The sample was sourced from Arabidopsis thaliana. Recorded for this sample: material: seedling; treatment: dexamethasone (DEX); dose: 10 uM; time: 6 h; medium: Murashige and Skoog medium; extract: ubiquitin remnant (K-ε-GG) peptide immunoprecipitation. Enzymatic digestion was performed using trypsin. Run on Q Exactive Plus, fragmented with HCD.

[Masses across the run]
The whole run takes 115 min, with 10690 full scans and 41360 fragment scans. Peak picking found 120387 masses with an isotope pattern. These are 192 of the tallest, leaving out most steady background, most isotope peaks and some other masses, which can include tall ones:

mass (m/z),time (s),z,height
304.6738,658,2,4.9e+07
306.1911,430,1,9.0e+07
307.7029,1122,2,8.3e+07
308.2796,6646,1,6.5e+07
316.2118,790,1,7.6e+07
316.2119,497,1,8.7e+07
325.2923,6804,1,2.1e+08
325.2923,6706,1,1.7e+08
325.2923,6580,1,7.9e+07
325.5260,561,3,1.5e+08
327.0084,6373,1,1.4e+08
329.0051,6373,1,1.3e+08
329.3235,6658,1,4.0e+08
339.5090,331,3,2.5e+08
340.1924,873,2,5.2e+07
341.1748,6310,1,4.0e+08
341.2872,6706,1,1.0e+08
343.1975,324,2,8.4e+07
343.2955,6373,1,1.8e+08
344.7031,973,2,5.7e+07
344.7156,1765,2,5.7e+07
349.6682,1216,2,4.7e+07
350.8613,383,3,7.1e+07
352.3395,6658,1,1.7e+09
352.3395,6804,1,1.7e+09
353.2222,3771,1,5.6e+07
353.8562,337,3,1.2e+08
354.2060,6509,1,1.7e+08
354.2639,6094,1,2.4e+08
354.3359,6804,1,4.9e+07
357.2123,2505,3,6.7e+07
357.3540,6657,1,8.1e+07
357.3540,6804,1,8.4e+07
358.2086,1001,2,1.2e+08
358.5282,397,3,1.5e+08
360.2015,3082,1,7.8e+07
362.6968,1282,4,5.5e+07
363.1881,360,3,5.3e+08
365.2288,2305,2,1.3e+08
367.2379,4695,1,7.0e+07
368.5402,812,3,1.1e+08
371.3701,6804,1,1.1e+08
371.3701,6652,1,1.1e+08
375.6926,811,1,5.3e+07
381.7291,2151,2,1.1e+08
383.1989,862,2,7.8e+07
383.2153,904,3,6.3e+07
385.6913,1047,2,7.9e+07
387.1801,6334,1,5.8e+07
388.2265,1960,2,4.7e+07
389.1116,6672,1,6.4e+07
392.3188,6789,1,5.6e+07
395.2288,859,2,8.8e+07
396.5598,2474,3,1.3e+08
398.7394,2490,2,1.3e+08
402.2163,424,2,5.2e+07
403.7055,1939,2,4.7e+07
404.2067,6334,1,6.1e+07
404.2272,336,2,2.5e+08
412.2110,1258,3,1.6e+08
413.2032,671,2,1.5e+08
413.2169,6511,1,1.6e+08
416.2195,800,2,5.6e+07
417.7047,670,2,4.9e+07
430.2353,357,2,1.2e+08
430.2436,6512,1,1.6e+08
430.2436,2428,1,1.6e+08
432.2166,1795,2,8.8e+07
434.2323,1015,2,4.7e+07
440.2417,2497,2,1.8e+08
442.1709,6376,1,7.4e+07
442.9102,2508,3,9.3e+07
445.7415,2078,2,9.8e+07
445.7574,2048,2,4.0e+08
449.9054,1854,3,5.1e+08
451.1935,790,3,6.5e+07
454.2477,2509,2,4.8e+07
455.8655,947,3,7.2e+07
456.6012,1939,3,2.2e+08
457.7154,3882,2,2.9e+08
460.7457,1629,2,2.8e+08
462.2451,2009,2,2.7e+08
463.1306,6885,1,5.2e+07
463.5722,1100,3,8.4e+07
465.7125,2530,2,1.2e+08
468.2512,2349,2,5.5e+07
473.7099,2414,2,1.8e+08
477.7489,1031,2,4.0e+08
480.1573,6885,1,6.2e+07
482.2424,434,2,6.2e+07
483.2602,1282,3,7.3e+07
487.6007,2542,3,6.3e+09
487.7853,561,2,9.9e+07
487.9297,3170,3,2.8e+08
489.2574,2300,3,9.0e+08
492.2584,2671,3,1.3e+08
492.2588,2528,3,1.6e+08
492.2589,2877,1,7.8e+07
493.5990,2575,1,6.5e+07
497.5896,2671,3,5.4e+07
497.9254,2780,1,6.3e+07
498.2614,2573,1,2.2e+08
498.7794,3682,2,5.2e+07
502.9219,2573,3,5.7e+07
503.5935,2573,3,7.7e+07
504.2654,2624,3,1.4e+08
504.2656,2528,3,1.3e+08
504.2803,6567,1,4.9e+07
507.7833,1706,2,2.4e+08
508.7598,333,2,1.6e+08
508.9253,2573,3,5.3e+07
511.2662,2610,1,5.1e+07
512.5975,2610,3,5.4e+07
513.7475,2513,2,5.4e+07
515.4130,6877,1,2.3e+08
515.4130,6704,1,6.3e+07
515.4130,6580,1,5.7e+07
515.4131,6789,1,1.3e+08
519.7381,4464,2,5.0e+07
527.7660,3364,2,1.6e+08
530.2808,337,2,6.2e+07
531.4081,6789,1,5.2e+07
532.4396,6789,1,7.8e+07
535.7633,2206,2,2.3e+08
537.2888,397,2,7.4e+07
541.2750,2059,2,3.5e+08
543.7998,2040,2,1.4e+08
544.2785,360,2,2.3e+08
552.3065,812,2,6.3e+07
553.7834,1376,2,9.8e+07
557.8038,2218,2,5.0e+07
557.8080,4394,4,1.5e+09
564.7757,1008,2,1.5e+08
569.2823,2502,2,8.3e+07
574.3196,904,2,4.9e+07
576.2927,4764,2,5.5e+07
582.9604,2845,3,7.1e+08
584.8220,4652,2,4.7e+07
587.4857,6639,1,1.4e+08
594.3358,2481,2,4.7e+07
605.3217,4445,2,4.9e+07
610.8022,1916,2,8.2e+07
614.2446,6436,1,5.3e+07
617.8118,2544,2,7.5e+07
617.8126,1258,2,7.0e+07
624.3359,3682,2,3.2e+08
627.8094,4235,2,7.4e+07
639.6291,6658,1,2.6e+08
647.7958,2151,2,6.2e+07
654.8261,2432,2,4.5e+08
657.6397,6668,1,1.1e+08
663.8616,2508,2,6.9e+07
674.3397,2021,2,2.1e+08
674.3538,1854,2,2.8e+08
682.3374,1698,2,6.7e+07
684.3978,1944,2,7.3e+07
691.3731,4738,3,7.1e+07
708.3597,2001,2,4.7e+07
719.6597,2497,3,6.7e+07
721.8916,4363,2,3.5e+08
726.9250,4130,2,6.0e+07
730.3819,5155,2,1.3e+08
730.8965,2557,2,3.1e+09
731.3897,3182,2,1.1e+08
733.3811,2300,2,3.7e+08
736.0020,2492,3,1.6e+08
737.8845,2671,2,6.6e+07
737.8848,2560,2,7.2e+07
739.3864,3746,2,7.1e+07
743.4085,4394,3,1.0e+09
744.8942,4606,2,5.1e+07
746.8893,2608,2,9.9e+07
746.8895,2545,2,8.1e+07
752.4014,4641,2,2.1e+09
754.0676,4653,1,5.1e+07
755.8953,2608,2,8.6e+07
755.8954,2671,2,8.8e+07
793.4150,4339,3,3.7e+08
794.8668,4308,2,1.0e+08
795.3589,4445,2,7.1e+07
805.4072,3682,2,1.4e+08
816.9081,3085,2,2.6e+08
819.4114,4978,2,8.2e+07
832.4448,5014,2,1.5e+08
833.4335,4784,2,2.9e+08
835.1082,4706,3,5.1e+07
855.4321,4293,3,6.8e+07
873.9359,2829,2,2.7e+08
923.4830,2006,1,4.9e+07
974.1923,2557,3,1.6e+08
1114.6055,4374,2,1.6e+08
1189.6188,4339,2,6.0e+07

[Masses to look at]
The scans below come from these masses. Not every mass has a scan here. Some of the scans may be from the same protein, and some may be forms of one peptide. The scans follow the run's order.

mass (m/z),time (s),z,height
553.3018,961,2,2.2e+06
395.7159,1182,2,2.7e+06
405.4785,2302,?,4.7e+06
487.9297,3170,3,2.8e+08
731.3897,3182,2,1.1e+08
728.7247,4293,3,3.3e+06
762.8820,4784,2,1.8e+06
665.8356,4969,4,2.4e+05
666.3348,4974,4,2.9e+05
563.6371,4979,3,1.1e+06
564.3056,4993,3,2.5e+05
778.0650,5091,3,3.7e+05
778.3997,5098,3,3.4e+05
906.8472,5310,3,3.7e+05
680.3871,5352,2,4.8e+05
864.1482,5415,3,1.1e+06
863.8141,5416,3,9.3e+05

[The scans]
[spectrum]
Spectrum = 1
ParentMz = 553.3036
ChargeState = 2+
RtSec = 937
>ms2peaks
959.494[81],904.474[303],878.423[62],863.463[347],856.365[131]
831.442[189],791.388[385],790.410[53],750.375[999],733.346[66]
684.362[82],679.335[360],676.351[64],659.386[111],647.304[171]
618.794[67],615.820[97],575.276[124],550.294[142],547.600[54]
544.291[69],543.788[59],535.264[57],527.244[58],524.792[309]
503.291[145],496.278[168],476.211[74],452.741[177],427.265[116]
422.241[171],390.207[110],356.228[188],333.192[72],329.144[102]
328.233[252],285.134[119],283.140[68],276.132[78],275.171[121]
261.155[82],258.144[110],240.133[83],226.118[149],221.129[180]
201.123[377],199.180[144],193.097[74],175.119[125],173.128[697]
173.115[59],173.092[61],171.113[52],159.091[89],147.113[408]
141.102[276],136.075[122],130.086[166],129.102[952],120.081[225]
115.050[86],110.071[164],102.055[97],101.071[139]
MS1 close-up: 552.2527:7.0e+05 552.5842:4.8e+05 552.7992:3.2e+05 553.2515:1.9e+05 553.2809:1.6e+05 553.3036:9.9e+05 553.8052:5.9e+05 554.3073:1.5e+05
Labelled peaks:
m/z 101.071: imm(Q)
m/z 102.055: imm(E)
m/z 120.081: imm(F)
m/z 129.102: y1-H2O
m/z 130.086: y1-NH3
m/z 147.113: y1
m/z 258.144: y2-NH3
m/z 275.171: y2
m/z 328.233: a2
m/z 329.144: int(AEQ)
m/z 356.228: b2
m/z 422.241: y3
m/z 427.265: b3
m/z 476.211: int(AEQF)
m/z 544.291: precursor-H2O²⁺
m/z 550.294: y4
m/z 679.335: y5
m/z 684.362: b5
m/z 733.346: y6-NH3
m/z 750.375: y6
m/z 831.442: b6
m/z 863.463: y7
m/z 959.494: b7
Matches:
1. K(+114.04)LAEQFQK: confident, 99%

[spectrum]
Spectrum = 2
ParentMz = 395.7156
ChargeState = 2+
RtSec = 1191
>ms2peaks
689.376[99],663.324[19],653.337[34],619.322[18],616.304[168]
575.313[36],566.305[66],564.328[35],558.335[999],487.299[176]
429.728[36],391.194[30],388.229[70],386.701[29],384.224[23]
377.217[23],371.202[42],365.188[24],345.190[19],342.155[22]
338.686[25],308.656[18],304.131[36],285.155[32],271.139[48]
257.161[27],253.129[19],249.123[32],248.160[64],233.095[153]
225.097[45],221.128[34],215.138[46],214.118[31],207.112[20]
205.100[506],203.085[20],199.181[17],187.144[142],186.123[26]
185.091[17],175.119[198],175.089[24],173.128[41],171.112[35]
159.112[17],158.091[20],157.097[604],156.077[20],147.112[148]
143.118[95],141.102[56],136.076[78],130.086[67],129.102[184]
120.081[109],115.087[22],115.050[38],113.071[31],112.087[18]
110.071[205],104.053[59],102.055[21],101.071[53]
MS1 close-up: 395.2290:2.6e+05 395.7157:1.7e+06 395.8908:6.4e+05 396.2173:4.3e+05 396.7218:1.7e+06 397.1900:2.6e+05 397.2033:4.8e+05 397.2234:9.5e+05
Labelled peaks:
m/z 104.053: imm(M)
m/z 112.087: imm(R-NH3)
m/z 143.118: int(AV-CO)
m/z 158.091: y1-NH3
m/z 171.112: int(AV)
m/z 175.089: int(MA-CO)
m/z 175.119: y1
m/z 186.123: int(VN-CO)
m/z 203.085: int(MA)
m/z 205.100: a2
m/z 214.118: int(VN)
m/z 233.095: b2
m/z 257.161: y2-NH3
m/z 285.155: int(AVN)
m/z 304.131: b3
m/z 345.190: y6²⁺
m/z 371.202: y3-NH3
m/z 384.224: int(AVNV)
m/z 388.229: y3
m/z 487.299: y4
m/z 558.335: y5
m/z 689.376: y6
Matches:
1. TMAVNVR: confident, 99%

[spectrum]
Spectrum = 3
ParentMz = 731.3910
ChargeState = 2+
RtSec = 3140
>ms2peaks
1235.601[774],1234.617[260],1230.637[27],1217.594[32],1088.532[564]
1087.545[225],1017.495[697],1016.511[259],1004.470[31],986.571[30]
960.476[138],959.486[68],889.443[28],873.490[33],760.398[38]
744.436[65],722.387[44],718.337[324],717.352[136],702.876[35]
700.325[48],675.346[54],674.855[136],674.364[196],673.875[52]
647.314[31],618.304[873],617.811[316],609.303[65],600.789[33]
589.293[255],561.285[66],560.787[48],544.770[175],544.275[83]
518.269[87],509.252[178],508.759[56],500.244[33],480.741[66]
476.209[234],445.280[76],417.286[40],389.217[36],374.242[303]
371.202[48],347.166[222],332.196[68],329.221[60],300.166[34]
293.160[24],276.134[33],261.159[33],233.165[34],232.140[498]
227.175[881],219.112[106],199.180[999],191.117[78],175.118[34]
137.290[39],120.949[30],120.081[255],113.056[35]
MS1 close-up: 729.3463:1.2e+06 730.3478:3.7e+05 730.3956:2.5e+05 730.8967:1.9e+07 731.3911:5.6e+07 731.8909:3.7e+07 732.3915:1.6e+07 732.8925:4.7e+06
Labelled peaks:
m/z 120.081: imm(F)
m/z 175.118: y1
m/z 191.117: int(FA-CO)
m/z 199.180: a2
m/z 219.112: int(FA)
m/z 227.175: b2
m/z 233.165: int(IF-CO)
m/z 261.159: int(IF)
m/z 276.134: int(FAG)
m/z 332.196: int(IFA)
m/z 374.242: b3
m/z 389.217: int(IFAG)
m/z 417.286: a4
m/z 445.280: b4
m/z 480.741: y8²⁺
m/z 500.244: y9-H2O²⁺
m/z 509.252: y9²⁺
m/z 544.770: y10²⁺
m/z 609.303: y11-H2O²⁺
m/z 618.304: y11²⁺
m/z 722.387: precursor-H2O²⁺
m/z 960.476: y8
m/z 1017.495: y9
m/z 1088.532: y10
m/z 1217.594: y11-H2O
m/z 1235.601: y11
Matches:
1. IIFAGDLNSLNER: likely, 65%

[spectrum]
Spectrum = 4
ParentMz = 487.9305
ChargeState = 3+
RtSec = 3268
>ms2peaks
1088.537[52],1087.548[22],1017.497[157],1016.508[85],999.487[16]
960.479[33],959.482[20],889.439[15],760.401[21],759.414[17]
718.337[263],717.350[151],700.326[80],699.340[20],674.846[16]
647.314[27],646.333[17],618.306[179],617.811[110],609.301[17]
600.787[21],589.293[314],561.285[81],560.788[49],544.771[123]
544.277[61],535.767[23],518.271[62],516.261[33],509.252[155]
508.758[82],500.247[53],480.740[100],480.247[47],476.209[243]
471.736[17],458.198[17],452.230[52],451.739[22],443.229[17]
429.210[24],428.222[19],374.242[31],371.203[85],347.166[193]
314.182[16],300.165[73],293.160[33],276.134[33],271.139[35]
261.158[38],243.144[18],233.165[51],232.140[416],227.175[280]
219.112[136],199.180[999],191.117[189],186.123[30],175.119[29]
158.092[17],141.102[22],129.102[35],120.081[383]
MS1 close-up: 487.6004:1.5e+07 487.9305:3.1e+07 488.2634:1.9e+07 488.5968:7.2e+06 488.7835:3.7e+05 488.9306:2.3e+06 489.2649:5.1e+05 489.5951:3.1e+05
Labelled peaks:
m/z 120.081: imm(F)
m/z 158.092: y1-NH3
m/z 175.119: y1
m/z 191.117: int(FA-CO)
m/z 199.180: a2
m/z 219.112: int(FA)
m/z 227.175: b2
m/z 233.165: int(IF-CO)
m/z 261.158: int(IF)
m/z 276.134: int(FAG)
m/z 374.242: b3
m/z 429.210: int(NSLN)
m/z 471.736: y8-H2O²⁺
m/z 480.740: y8²⁺
m/z 500.247: y9-H2O²⁺
m/z 509.252: y9²⁺
m/z 535.767: y10-H2O²⁺
m/z 544.771: y10²⁺
m/z 609.301: y11-H2O²⁺
m/z 618.306: y11²⁺
m/z 674.846: y12²⁺
m/z 960.479: y8
m/z 999.487: y9-H2O
m/z 1017.497: y9
m/z 1088.537: y10
Matches:
1. IIFAGDLNSLNER: possible, 50%

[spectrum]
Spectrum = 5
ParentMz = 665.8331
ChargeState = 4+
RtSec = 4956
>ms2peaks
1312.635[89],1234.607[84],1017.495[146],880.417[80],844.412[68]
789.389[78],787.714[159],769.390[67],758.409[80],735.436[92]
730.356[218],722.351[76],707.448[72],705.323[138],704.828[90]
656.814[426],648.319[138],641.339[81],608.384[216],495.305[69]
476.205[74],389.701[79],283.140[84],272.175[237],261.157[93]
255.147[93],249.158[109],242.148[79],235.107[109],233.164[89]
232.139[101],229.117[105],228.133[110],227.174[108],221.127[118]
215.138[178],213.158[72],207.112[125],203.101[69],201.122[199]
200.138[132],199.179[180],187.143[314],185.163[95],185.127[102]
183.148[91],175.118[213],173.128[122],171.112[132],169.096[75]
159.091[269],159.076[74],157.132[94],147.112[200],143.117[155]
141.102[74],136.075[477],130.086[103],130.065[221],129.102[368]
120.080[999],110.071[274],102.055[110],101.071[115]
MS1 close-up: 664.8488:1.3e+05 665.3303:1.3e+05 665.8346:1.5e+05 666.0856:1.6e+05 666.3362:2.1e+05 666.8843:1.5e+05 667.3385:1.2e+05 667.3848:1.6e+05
Labelled peaks:
m/z 101.071: imm(Q)
m/z 110.071: imm(H)
m/z 120.080: imm(F)
m/z 175.118: y1
m/z 656.814: y10²⁺
m/z 730.356: y11²⁺
m/z 789.389: b8
m/z 1017.495: b10
m/z 1234.607: b22-H2O²⁺
m/z 1312.635: y10
Matches:
1. FGGNQTALLDLAFPDNFGK(+114.04)LHDR: possible, 55%

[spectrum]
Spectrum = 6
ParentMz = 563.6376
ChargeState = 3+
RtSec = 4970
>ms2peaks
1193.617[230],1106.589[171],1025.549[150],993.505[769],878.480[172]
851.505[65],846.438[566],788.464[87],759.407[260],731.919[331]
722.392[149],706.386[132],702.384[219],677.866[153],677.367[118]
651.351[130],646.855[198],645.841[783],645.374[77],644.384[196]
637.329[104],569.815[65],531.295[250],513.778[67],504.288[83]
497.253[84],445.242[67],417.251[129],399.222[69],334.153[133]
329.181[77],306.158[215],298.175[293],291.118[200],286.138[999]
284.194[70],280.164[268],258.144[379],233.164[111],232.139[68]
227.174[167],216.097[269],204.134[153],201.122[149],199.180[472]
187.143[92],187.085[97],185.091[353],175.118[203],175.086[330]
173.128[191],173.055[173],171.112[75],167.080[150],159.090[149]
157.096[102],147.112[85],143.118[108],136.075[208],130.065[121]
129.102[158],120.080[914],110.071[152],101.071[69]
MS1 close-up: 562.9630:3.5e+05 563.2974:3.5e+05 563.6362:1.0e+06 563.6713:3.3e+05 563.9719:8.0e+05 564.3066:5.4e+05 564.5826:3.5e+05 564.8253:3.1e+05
Labelled peaks:
m/z 120.080: imm(F)
m/z 143.118: int(GL-CO)
m/z 157.096: int(PS-CO)
m/z 167.080: int(PS-H2O)
m/z 171.112: int(GL)
m/z 173.055: b2
m/z 173.128: int(SI-CO)
m/z 175.118: y1
m/z 185.091: int(PS)
m/z 199.180: int(LL-CO)
m/z 201.122: int(SI)
m/z 227.174: int(LL)
m/z 258.144: a3
m/z 280.164: int(LPS-H2O)
m/z 284.194: int(GLL)
m/z 286.138: b3
m/z 298.175: int(LPS)
m/z 399.222: b4
m/z 417.251: y2
m/z 445.242: int(PSIF)
m/z 497.253: y7²⁺
m/z 531.295: y3
m/z 637.329: y10-NH3²⁺
m/z 644.384: y4
m/z 645.841: y10²⁺
m/z 702.384: y11²⁺
m/z 759.407: y5
m/z 846.438: y6
m/z 993.505: y7
m/z 1106.589: y8
m/z 1193.617: y9
Matches:
1. DGLLPSIFSDINK(+114.04)R: confident, 99%
Further peaks fit a co-eluting peptide: FWSQIFGVAFSNKR (3+, m/z 562.96): b2 334.153, y4 504.288, y5 651.351, y6 722.392, y8 878.480, y9 1025.549

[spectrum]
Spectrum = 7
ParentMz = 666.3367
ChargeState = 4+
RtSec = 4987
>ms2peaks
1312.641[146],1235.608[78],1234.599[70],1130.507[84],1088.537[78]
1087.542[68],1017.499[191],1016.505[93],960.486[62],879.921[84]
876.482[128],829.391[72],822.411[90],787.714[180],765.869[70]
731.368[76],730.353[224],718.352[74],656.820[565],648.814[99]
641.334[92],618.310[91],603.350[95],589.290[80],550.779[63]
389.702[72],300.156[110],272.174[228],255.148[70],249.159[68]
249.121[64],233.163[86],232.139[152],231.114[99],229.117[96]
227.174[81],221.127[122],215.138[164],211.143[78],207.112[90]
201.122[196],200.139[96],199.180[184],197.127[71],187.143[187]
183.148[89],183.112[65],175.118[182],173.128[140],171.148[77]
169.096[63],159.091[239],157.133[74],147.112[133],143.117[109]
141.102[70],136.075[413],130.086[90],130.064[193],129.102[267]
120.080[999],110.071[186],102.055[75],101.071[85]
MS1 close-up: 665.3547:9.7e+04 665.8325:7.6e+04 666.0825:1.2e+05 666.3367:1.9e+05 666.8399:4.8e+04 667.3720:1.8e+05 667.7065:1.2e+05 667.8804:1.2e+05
Labelled peaks:
m/z 101.071: imm(Q)
m/z 110.071: imm(H)
m/z 120.080: imm(F)
m/z 175.118: y1
m/z 300.156: int(DLA)
m/z 550.779: y8²⁺
m/z 656.820: y10²⁺
m/z 730.353: y11²⁺
m/z 765.869: y12²⁺
m/z 822.411: y13²⁺
m/z 829.391: b22³⁺
m/z 879.921: y14²⁺
m/z 1017.499: b10
m/z 1234.599: b22-H2O²⁺
m/z 1312.641: y10
Matches:
1. FGGNQTALLDLAFPDNFGK(+114.04)LHDR at M+2: probable, 85%

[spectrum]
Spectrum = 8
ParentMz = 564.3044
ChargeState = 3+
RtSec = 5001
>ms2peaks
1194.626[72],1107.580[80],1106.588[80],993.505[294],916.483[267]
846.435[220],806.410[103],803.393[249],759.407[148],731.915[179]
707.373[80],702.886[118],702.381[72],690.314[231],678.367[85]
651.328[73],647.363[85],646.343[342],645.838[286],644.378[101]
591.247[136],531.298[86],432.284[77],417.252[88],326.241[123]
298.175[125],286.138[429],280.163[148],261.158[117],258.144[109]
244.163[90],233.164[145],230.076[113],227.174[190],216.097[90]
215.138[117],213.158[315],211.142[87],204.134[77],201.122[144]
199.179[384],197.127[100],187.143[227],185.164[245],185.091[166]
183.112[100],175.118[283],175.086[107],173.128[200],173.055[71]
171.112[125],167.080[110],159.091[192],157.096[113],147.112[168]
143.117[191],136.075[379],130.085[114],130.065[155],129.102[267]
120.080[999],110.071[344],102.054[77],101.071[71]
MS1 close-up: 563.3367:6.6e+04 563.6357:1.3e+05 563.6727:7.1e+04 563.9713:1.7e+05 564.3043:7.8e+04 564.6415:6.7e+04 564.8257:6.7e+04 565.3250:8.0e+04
Labelled peaks:
m/z 120.080: imm(F)
m/z 173.055: b2
m/z 175.118: y1
m/z 258.144: a3
m/z 280.163: int(LPS-H2O)
m/z 286.138: b3
m/z 298.175: int(LPS)
m/z 417.252: y2
m/z 531.298: y3
m/z 644.378: y4
m/z 645.838: y10²⁺
m/z 646.343: y10²⁺ 13C
m/z 702.381: y11²⁺
m/z 702.886: y11²⁺ 13C
m/z 759.407: y5
m/z 846.435: y6
m/z 993.505: y7
m/z 1106.588: y8
Matches:
1. DGLLPSIFSDINK(+114.04)R at M+2: confident, 99%

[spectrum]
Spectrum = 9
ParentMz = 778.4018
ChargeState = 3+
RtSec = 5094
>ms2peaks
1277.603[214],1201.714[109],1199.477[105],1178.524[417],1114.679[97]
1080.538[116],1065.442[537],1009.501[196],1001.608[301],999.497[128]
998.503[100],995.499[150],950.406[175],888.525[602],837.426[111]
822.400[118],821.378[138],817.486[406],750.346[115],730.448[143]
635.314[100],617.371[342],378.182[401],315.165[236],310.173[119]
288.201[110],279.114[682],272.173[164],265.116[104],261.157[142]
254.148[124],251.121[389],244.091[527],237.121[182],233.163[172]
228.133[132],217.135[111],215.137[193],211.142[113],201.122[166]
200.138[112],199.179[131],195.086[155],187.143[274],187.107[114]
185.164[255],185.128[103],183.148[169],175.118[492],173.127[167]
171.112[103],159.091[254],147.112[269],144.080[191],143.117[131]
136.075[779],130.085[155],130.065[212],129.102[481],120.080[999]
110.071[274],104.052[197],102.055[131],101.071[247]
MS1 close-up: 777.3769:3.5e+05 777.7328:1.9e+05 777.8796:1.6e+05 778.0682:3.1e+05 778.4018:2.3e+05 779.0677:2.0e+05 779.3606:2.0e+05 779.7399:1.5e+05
Labelled peaks:
m/z 101.071: a2
m/z 175.118: y1
m/z 244.091: b3
m/z 288.201: y2
m/z 617.371: y4
m/z 730.448: y5
m/z 817.486: y6
m/z 888.525: y7
m/z 1001.608: y8
m/z 1114.679: y9
m/z 1199.477: b14-H2O
m/z 1201.714: y10
Matches:
1. AGDVDGASDVDGASILASLSK(+114.04)LR at M+2: probable, 90%

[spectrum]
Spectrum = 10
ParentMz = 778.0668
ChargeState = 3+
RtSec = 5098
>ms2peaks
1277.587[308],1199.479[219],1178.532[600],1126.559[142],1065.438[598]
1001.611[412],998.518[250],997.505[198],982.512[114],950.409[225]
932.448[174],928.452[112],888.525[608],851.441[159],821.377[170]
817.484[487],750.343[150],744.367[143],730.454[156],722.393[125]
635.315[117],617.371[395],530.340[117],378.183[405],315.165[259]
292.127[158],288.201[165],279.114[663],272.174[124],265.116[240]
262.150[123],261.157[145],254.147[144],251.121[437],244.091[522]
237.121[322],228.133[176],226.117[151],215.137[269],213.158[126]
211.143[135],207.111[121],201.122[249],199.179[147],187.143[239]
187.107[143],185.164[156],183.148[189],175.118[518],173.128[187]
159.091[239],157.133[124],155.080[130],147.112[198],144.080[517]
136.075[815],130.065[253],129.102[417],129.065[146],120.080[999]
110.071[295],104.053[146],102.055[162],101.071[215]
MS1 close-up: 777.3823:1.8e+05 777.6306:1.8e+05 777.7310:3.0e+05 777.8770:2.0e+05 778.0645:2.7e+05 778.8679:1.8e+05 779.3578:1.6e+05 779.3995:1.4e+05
Labelled peaks:
m/z 101.071: a2
m/z 129.065: b2
m/z 175.118: y1
m/z 244.091: b3
m/z 288.201: y2
m/z 530.340: y3
m/z 617.371: y4
m/z 730.454: y5
m/z 817.484: y6
m/z 888.525: y7
m/z 1001.611: y8
m/z 1199.479: b14-H2O
Matches:
1. AGDVDGASDVDGASILASLSK(+114.04)LR at M+1: probable, 90%

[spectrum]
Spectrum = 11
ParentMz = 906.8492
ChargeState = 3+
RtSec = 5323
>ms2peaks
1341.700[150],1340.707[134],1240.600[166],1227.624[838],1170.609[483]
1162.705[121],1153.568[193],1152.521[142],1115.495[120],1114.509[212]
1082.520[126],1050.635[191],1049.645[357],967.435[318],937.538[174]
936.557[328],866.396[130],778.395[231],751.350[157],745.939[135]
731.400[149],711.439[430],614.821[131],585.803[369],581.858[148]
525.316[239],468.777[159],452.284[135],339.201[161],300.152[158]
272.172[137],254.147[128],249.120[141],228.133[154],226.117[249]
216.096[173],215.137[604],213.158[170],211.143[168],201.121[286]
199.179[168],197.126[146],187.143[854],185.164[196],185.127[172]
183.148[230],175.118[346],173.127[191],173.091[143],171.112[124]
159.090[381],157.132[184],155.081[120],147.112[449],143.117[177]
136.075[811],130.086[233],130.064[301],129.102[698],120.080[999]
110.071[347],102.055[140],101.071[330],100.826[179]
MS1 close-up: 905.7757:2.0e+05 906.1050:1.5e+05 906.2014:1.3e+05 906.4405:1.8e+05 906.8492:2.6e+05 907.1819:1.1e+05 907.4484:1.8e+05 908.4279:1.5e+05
Labelled peaks:
m/z 101.071: imm(Q)
m/z 129.102: y1-H2O
m/z 130.086: y1-NH3
m/z 147.112: y1
m/z 339.201: int(LPQ)
m/z 452.284: int(ILPQ)
m/z 468.777: b8²⁺
m/z 525.316: b9²⁺
m/z 581.858: b10²⁺
m/z 585.803: y9²⁺
m/z 711.439: b6
m/z 731.400: y5
m/z 745.939: b13²⁺
m/z 778.395: y13²⁺
m/z 936.557: b8
m/z 937.538: b17²⁺
m/z 1049.645: b9
m/z 1153.568: y9-NH3
m/z 1162.705: b10
m/z 1170.609: y9
m/z 1227.624: y10
m/z 1340.707: y11
m/z 1341.700: y11 13C
Matches:
1. KLQDILPQIISQLGPDNLDNLK(+114.04)K at M+1: likely, 65%
2. KLQDILPQIISQLGPDNLDNLKK(+114.04) at M+1: unlikely, 20%

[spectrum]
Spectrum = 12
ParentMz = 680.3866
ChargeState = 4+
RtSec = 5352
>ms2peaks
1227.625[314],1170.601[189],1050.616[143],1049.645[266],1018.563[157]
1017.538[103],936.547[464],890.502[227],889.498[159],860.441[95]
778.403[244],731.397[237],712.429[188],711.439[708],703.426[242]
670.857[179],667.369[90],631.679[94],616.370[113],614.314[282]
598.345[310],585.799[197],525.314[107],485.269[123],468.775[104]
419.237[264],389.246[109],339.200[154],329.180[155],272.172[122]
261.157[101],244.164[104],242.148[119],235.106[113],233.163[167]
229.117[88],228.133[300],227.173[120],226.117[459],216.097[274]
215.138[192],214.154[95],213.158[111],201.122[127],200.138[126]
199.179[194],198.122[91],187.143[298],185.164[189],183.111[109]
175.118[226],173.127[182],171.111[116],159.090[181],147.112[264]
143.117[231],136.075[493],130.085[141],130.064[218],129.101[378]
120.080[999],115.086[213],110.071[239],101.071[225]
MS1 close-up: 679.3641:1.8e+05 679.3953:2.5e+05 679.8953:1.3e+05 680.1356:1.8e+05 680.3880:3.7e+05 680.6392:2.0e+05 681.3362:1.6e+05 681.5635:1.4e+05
Labelled peaks:
m/z 101.071: imm(Q)
m/z 129.101: y1-H2O
m/z 130.085: y1-NH3
m/z 147.112: y1
m/z 329.180: int(ISQ)
m/z 339.200: int(LPQ)
m/z 389.246: y2
m/z 468.775: b8²⁺
m/z 485.269: b4
m/z 525.314: b9²⁺
m/z 585.799: y9²⁺
m/z 598.345: b5
m/z 614.314: y10²⁺
m/z 616.370: y4
m/z 667.369: int(PQIISQ)
m/z 670.857: y11²⁺
m/z 711.439: b6
m/z 731.397: y5
m/z 778.403: y13²⁺
m/z 936.547: b8
m/z 1049.645: b9
m/z 1170.601: y9
m/z 1227.625: y10
Matches:
1. KLQDILPQIISQLGPDNLDNLK(+114.04)K at M+1: confident, 98%

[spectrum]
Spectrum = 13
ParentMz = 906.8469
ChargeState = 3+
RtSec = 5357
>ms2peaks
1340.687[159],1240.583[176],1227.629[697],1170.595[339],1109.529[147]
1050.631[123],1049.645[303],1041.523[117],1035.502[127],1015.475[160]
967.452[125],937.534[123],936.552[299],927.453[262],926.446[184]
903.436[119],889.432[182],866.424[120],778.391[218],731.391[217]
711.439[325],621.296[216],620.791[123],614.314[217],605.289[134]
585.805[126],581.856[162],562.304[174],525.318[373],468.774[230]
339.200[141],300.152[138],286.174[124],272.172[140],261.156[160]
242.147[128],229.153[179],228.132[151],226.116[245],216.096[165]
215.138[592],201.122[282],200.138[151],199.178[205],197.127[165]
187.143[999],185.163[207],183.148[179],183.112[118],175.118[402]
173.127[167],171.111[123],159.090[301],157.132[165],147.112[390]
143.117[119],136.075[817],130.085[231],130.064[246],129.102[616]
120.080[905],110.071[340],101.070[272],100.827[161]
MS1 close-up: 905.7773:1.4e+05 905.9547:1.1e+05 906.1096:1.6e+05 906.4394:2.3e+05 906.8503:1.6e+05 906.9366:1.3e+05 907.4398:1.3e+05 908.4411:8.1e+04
Labelled peaks:
m/z 101.070: imm(Q)
m/z 261.156: y1
m/z 339.200: int(LPQ)
m/z 468.774: b8²⁺
m/z 525.318: b9²⁺
m/z 581.856: b10²⁺
m/z 585.805: y9²⁺
m/z 614.314: y10²⁺
m/z 711.439: b6
m/z 731.391: y5
m/z 778.391: y13²⁺
m/z 936.552: b8
m/z 937.534: b17²⁺
m/z 1049.645: b9
m/z 1170.595: y9
m/z 1227.629: y10
m/z 1340.687: y11
Matches:
1. KLQDILPQIISQLGPDNLDNLKK(+114.04) at M+1: likely, 80%
2. KLQDILPQIISQLGPDNLDNLK(+114.04)K at M+1: unlikely, 10%

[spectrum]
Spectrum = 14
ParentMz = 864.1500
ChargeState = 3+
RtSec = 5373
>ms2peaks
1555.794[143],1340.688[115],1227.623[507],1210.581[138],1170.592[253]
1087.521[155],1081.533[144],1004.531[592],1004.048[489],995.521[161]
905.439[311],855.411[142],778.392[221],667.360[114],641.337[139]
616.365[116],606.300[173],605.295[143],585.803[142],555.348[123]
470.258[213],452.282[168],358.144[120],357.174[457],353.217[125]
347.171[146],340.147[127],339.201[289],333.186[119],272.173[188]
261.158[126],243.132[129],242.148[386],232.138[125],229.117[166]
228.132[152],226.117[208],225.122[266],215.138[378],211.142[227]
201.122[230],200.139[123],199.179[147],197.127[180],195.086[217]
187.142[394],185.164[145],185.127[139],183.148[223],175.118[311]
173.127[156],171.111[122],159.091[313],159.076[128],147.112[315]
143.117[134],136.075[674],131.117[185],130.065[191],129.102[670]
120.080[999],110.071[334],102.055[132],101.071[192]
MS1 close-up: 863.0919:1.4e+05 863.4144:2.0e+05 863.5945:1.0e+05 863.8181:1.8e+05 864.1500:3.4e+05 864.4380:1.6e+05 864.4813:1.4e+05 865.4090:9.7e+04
Labelled peaks:
m/z 101.071: imm(Q)
m/z 129.102: y1-H2O
m/z 147.112: y1
m/z 225.122: b2-NH3
m/z 242.148: b2
m/z 339.201: int(LPQ)
m/z 340.147: b3-NH3
m/z 357.174: b3
m/z 452.282: int(ILPQ)
m/z 470.258: b4
m/z 585.803: y9²⁺
m/z 995.521: y17-NH3²⁺
m/z 1004.048: y17²⁺
m/z 1170.592: y9
m/z 1227.623: y10
m/z 1555.794: y13
Matches:
1. LQDILPQIISQLGPDNLDNLK(+114.04)K at M+1: probable, 85%

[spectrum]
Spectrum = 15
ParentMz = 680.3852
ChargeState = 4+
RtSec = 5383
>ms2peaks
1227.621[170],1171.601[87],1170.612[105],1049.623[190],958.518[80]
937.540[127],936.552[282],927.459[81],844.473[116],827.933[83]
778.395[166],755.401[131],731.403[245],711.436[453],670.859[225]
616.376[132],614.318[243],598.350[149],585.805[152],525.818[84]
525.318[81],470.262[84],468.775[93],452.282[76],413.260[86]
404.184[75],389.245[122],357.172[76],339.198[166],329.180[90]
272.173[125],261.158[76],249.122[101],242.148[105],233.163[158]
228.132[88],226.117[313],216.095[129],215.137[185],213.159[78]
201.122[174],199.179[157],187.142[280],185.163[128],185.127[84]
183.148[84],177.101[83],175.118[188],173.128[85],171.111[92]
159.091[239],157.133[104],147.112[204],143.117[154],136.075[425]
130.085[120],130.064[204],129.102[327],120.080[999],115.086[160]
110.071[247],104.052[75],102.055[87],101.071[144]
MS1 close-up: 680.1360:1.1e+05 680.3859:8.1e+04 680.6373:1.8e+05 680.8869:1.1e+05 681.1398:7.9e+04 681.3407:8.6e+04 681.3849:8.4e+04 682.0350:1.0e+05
Labelled peaks:
m/z 101.071: imm(Q)
m/z 129.102: y1-H2O
m/z 130.085: y1-NH3
m/z 147.112: y1
m/z 329.180: int(ISQ)
m/z 339.198: int(LPQ)
m/z 357.172: int(LQD)
m/z 389.245: y2
m/z 452.282: int(ILPQ)
m/z 468.775: b8²⁺
m/z 525.318: b9²⁺
m/z 525.818: b9²⁺ 13C
m/z 585.805: y9²⁺
m/z 598.350: b5
m/z 614.318: y10²⁺
m/z 616.376: y4
m/z 670.859: y11²⁺
m/z 711.436: b6
m/z 731.403: y5
m/z 778.395: y13²⁺
m/z 844.473: y6
m/z 936.552: b8
m/z 937.540: b17²⁺
m/z 958.518: y7
m/z 1049.623: b9
m/z 1170.612: y9
m/z 1227.621: y10
Matches:
1. KLQDILPQIISQLGPDNLDNLK(+114.04)K at M+1: confident, 98%

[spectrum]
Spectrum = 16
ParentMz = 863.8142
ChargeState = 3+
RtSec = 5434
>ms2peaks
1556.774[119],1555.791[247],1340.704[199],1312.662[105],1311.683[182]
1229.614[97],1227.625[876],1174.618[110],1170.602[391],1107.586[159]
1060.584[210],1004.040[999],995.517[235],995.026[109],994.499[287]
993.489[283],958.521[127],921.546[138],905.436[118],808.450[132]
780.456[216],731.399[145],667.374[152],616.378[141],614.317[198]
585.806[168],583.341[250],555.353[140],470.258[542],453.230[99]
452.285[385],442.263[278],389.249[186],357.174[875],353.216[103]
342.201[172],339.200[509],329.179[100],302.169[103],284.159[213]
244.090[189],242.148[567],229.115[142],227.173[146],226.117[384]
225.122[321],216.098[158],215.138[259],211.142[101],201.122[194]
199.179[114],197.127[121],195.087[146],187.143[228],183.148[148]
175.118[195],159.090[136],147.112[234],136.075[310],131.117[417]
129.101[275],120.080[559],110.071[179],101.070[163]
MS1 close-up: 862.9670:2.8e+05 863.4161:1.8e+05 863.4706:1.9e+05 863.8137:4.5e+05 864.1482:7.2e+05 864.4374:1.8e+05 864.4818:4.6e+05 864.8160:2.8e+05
Labelled peaks:
m/z 101.070: imm(Q)
m/z 129.101: y1-H2O
m/z 147.112: y1
m/z 183.148: int(LP-CO)
m/z 199.179: int(IL-CO)
m/z 201.122: int(IS)
m/z 211.142: int(LP)
m/z 216.098: int(SQ)
m/z 225.122: b2-NH3
m/z 226.117: int(PQ)
m/z 227.173: int(IL)
m/z 229.115: int(DI)
m/z 242.148: b2
m/z 244.090: int(QD)
m/z 329.179: a3
m/z 339.200: int(LPQ)
m/z 342.201: int(DIL)
m/z 357.174: b3
m/z 389.249: y2
m/z 442.263: a4
m/z 452.285: int(ILPQ)
m/z 453.230: b4-NH3
m/z 470.258: b4
m/z 583.341: b5
m/z 585.806: y9²⁺
m/z 614.317: y10²⁺
m/z 616.378: y4
m/z 667.374: int(PQIISQ)
m/z 731.399: y5
m/z 780.456: a7
m/z 808.450: b7
m/z 958.521: y7
m/z 995.026: y17-H2O²⁺
m/z 1004.040: y17²⁺
m/z 1060.584: y18²⁺
m/z 1170.602: y9
m/z 1227.625: y10
m/z 1340.704: y11
m/z 1555.791: y13
Matches:
1. LQDILPQIISQLGPDNLDNLK(+114.04)K: confident, 99%

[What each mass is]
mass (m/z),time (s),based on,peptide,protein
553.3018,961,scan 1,K(+114.04)LAEQFQK,At1g73230 (or a close relative)
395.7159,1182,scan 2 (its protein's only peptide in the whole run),TMAVNVR,SDR3a (or a close relative) (rests on one peptide)
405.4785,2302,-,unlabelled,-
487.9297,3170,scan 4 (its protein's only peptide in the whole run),IIFAGDLNSLNER (uncertain),"At5g60510, if the peptide is right (rests on one peptide)"
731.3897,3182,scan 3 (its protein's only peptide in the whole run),IIFAGDLNSLNER (uncertain),"At5g60510, if the peptide is right (rests on one peptide)"
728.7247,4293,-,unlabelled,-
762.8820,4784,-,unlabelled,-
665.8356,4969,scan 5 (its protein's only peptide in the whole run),FGGNQTALLDLAFPDNFGK(+114.04)LHDR (uncertain),"AAA+ ATPase domain-containing protein (A0A178UYB6), if the peptide is right (rests on one peptide)"
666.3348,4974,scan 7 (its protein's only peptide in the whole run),FGGNQTALLDLAFPDNFGK(+114.04)LHDR at M+2,AAA+ ATPase domain-containing protein (A0A178UYB6) (rests on one peptide)
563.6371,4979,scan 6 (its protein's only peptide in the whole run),DGLLPSIFSDINK(+114.04)R,CAT2 (rests on one peptide)
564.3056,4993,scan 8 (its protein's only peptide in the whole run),DGLLPSIFSDINK(+114.04)R at M+2,CAT2 (rests on one peptide)
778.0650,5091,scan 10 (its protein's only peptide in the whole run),AGDVDGASDVDGASILASLSK(+114.04)LR at M+1,AAA+ ATPase domain-containing protein (A0A178UYB6) (rests on one peptide)
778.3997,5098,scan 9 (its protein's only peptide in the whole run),AGDVDGASDVDGASILASLSK(+114.04)LR at M+2,AAA+ ATPase domain-containing protein (A0A178UYB6) (rests on one peptide)
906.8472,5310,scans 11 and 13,KLQDILPQIISQLGPDNLDNLKK(+114.04) at M+1 (site uncertain),At1g73230
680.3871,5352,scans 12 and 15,KLQDILPQIISQLGPDNLDNLK(+114.04)K at M+1,At1g73230
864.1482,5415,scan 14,LQDILPQIISQLGPDNLDNLK(+114.04)K at M+1,At1g73230
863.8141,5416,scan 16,LQDILPQIISQLGPDNLDNLK(+114.04)K,At1g73230

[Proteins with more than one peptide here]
- Scans 1, 11, 12, 13, 14, 15 and 16: 3 peptides of Nascent polypeptide-associated complex subunit beta (At1g73230, Q9CAT7). These scans cover residues 92-121 of its 165 residues. 1 of the peptides could also come from a close relative.
- Scans 7, 9 and 10: 2 peptides of AAA+ ATPase domain-containing protein (At4g02480, A0A178UYB6). These scans cover residues 279-301 and 778-800 of its 1265 residues. Scan 5 may belong here too.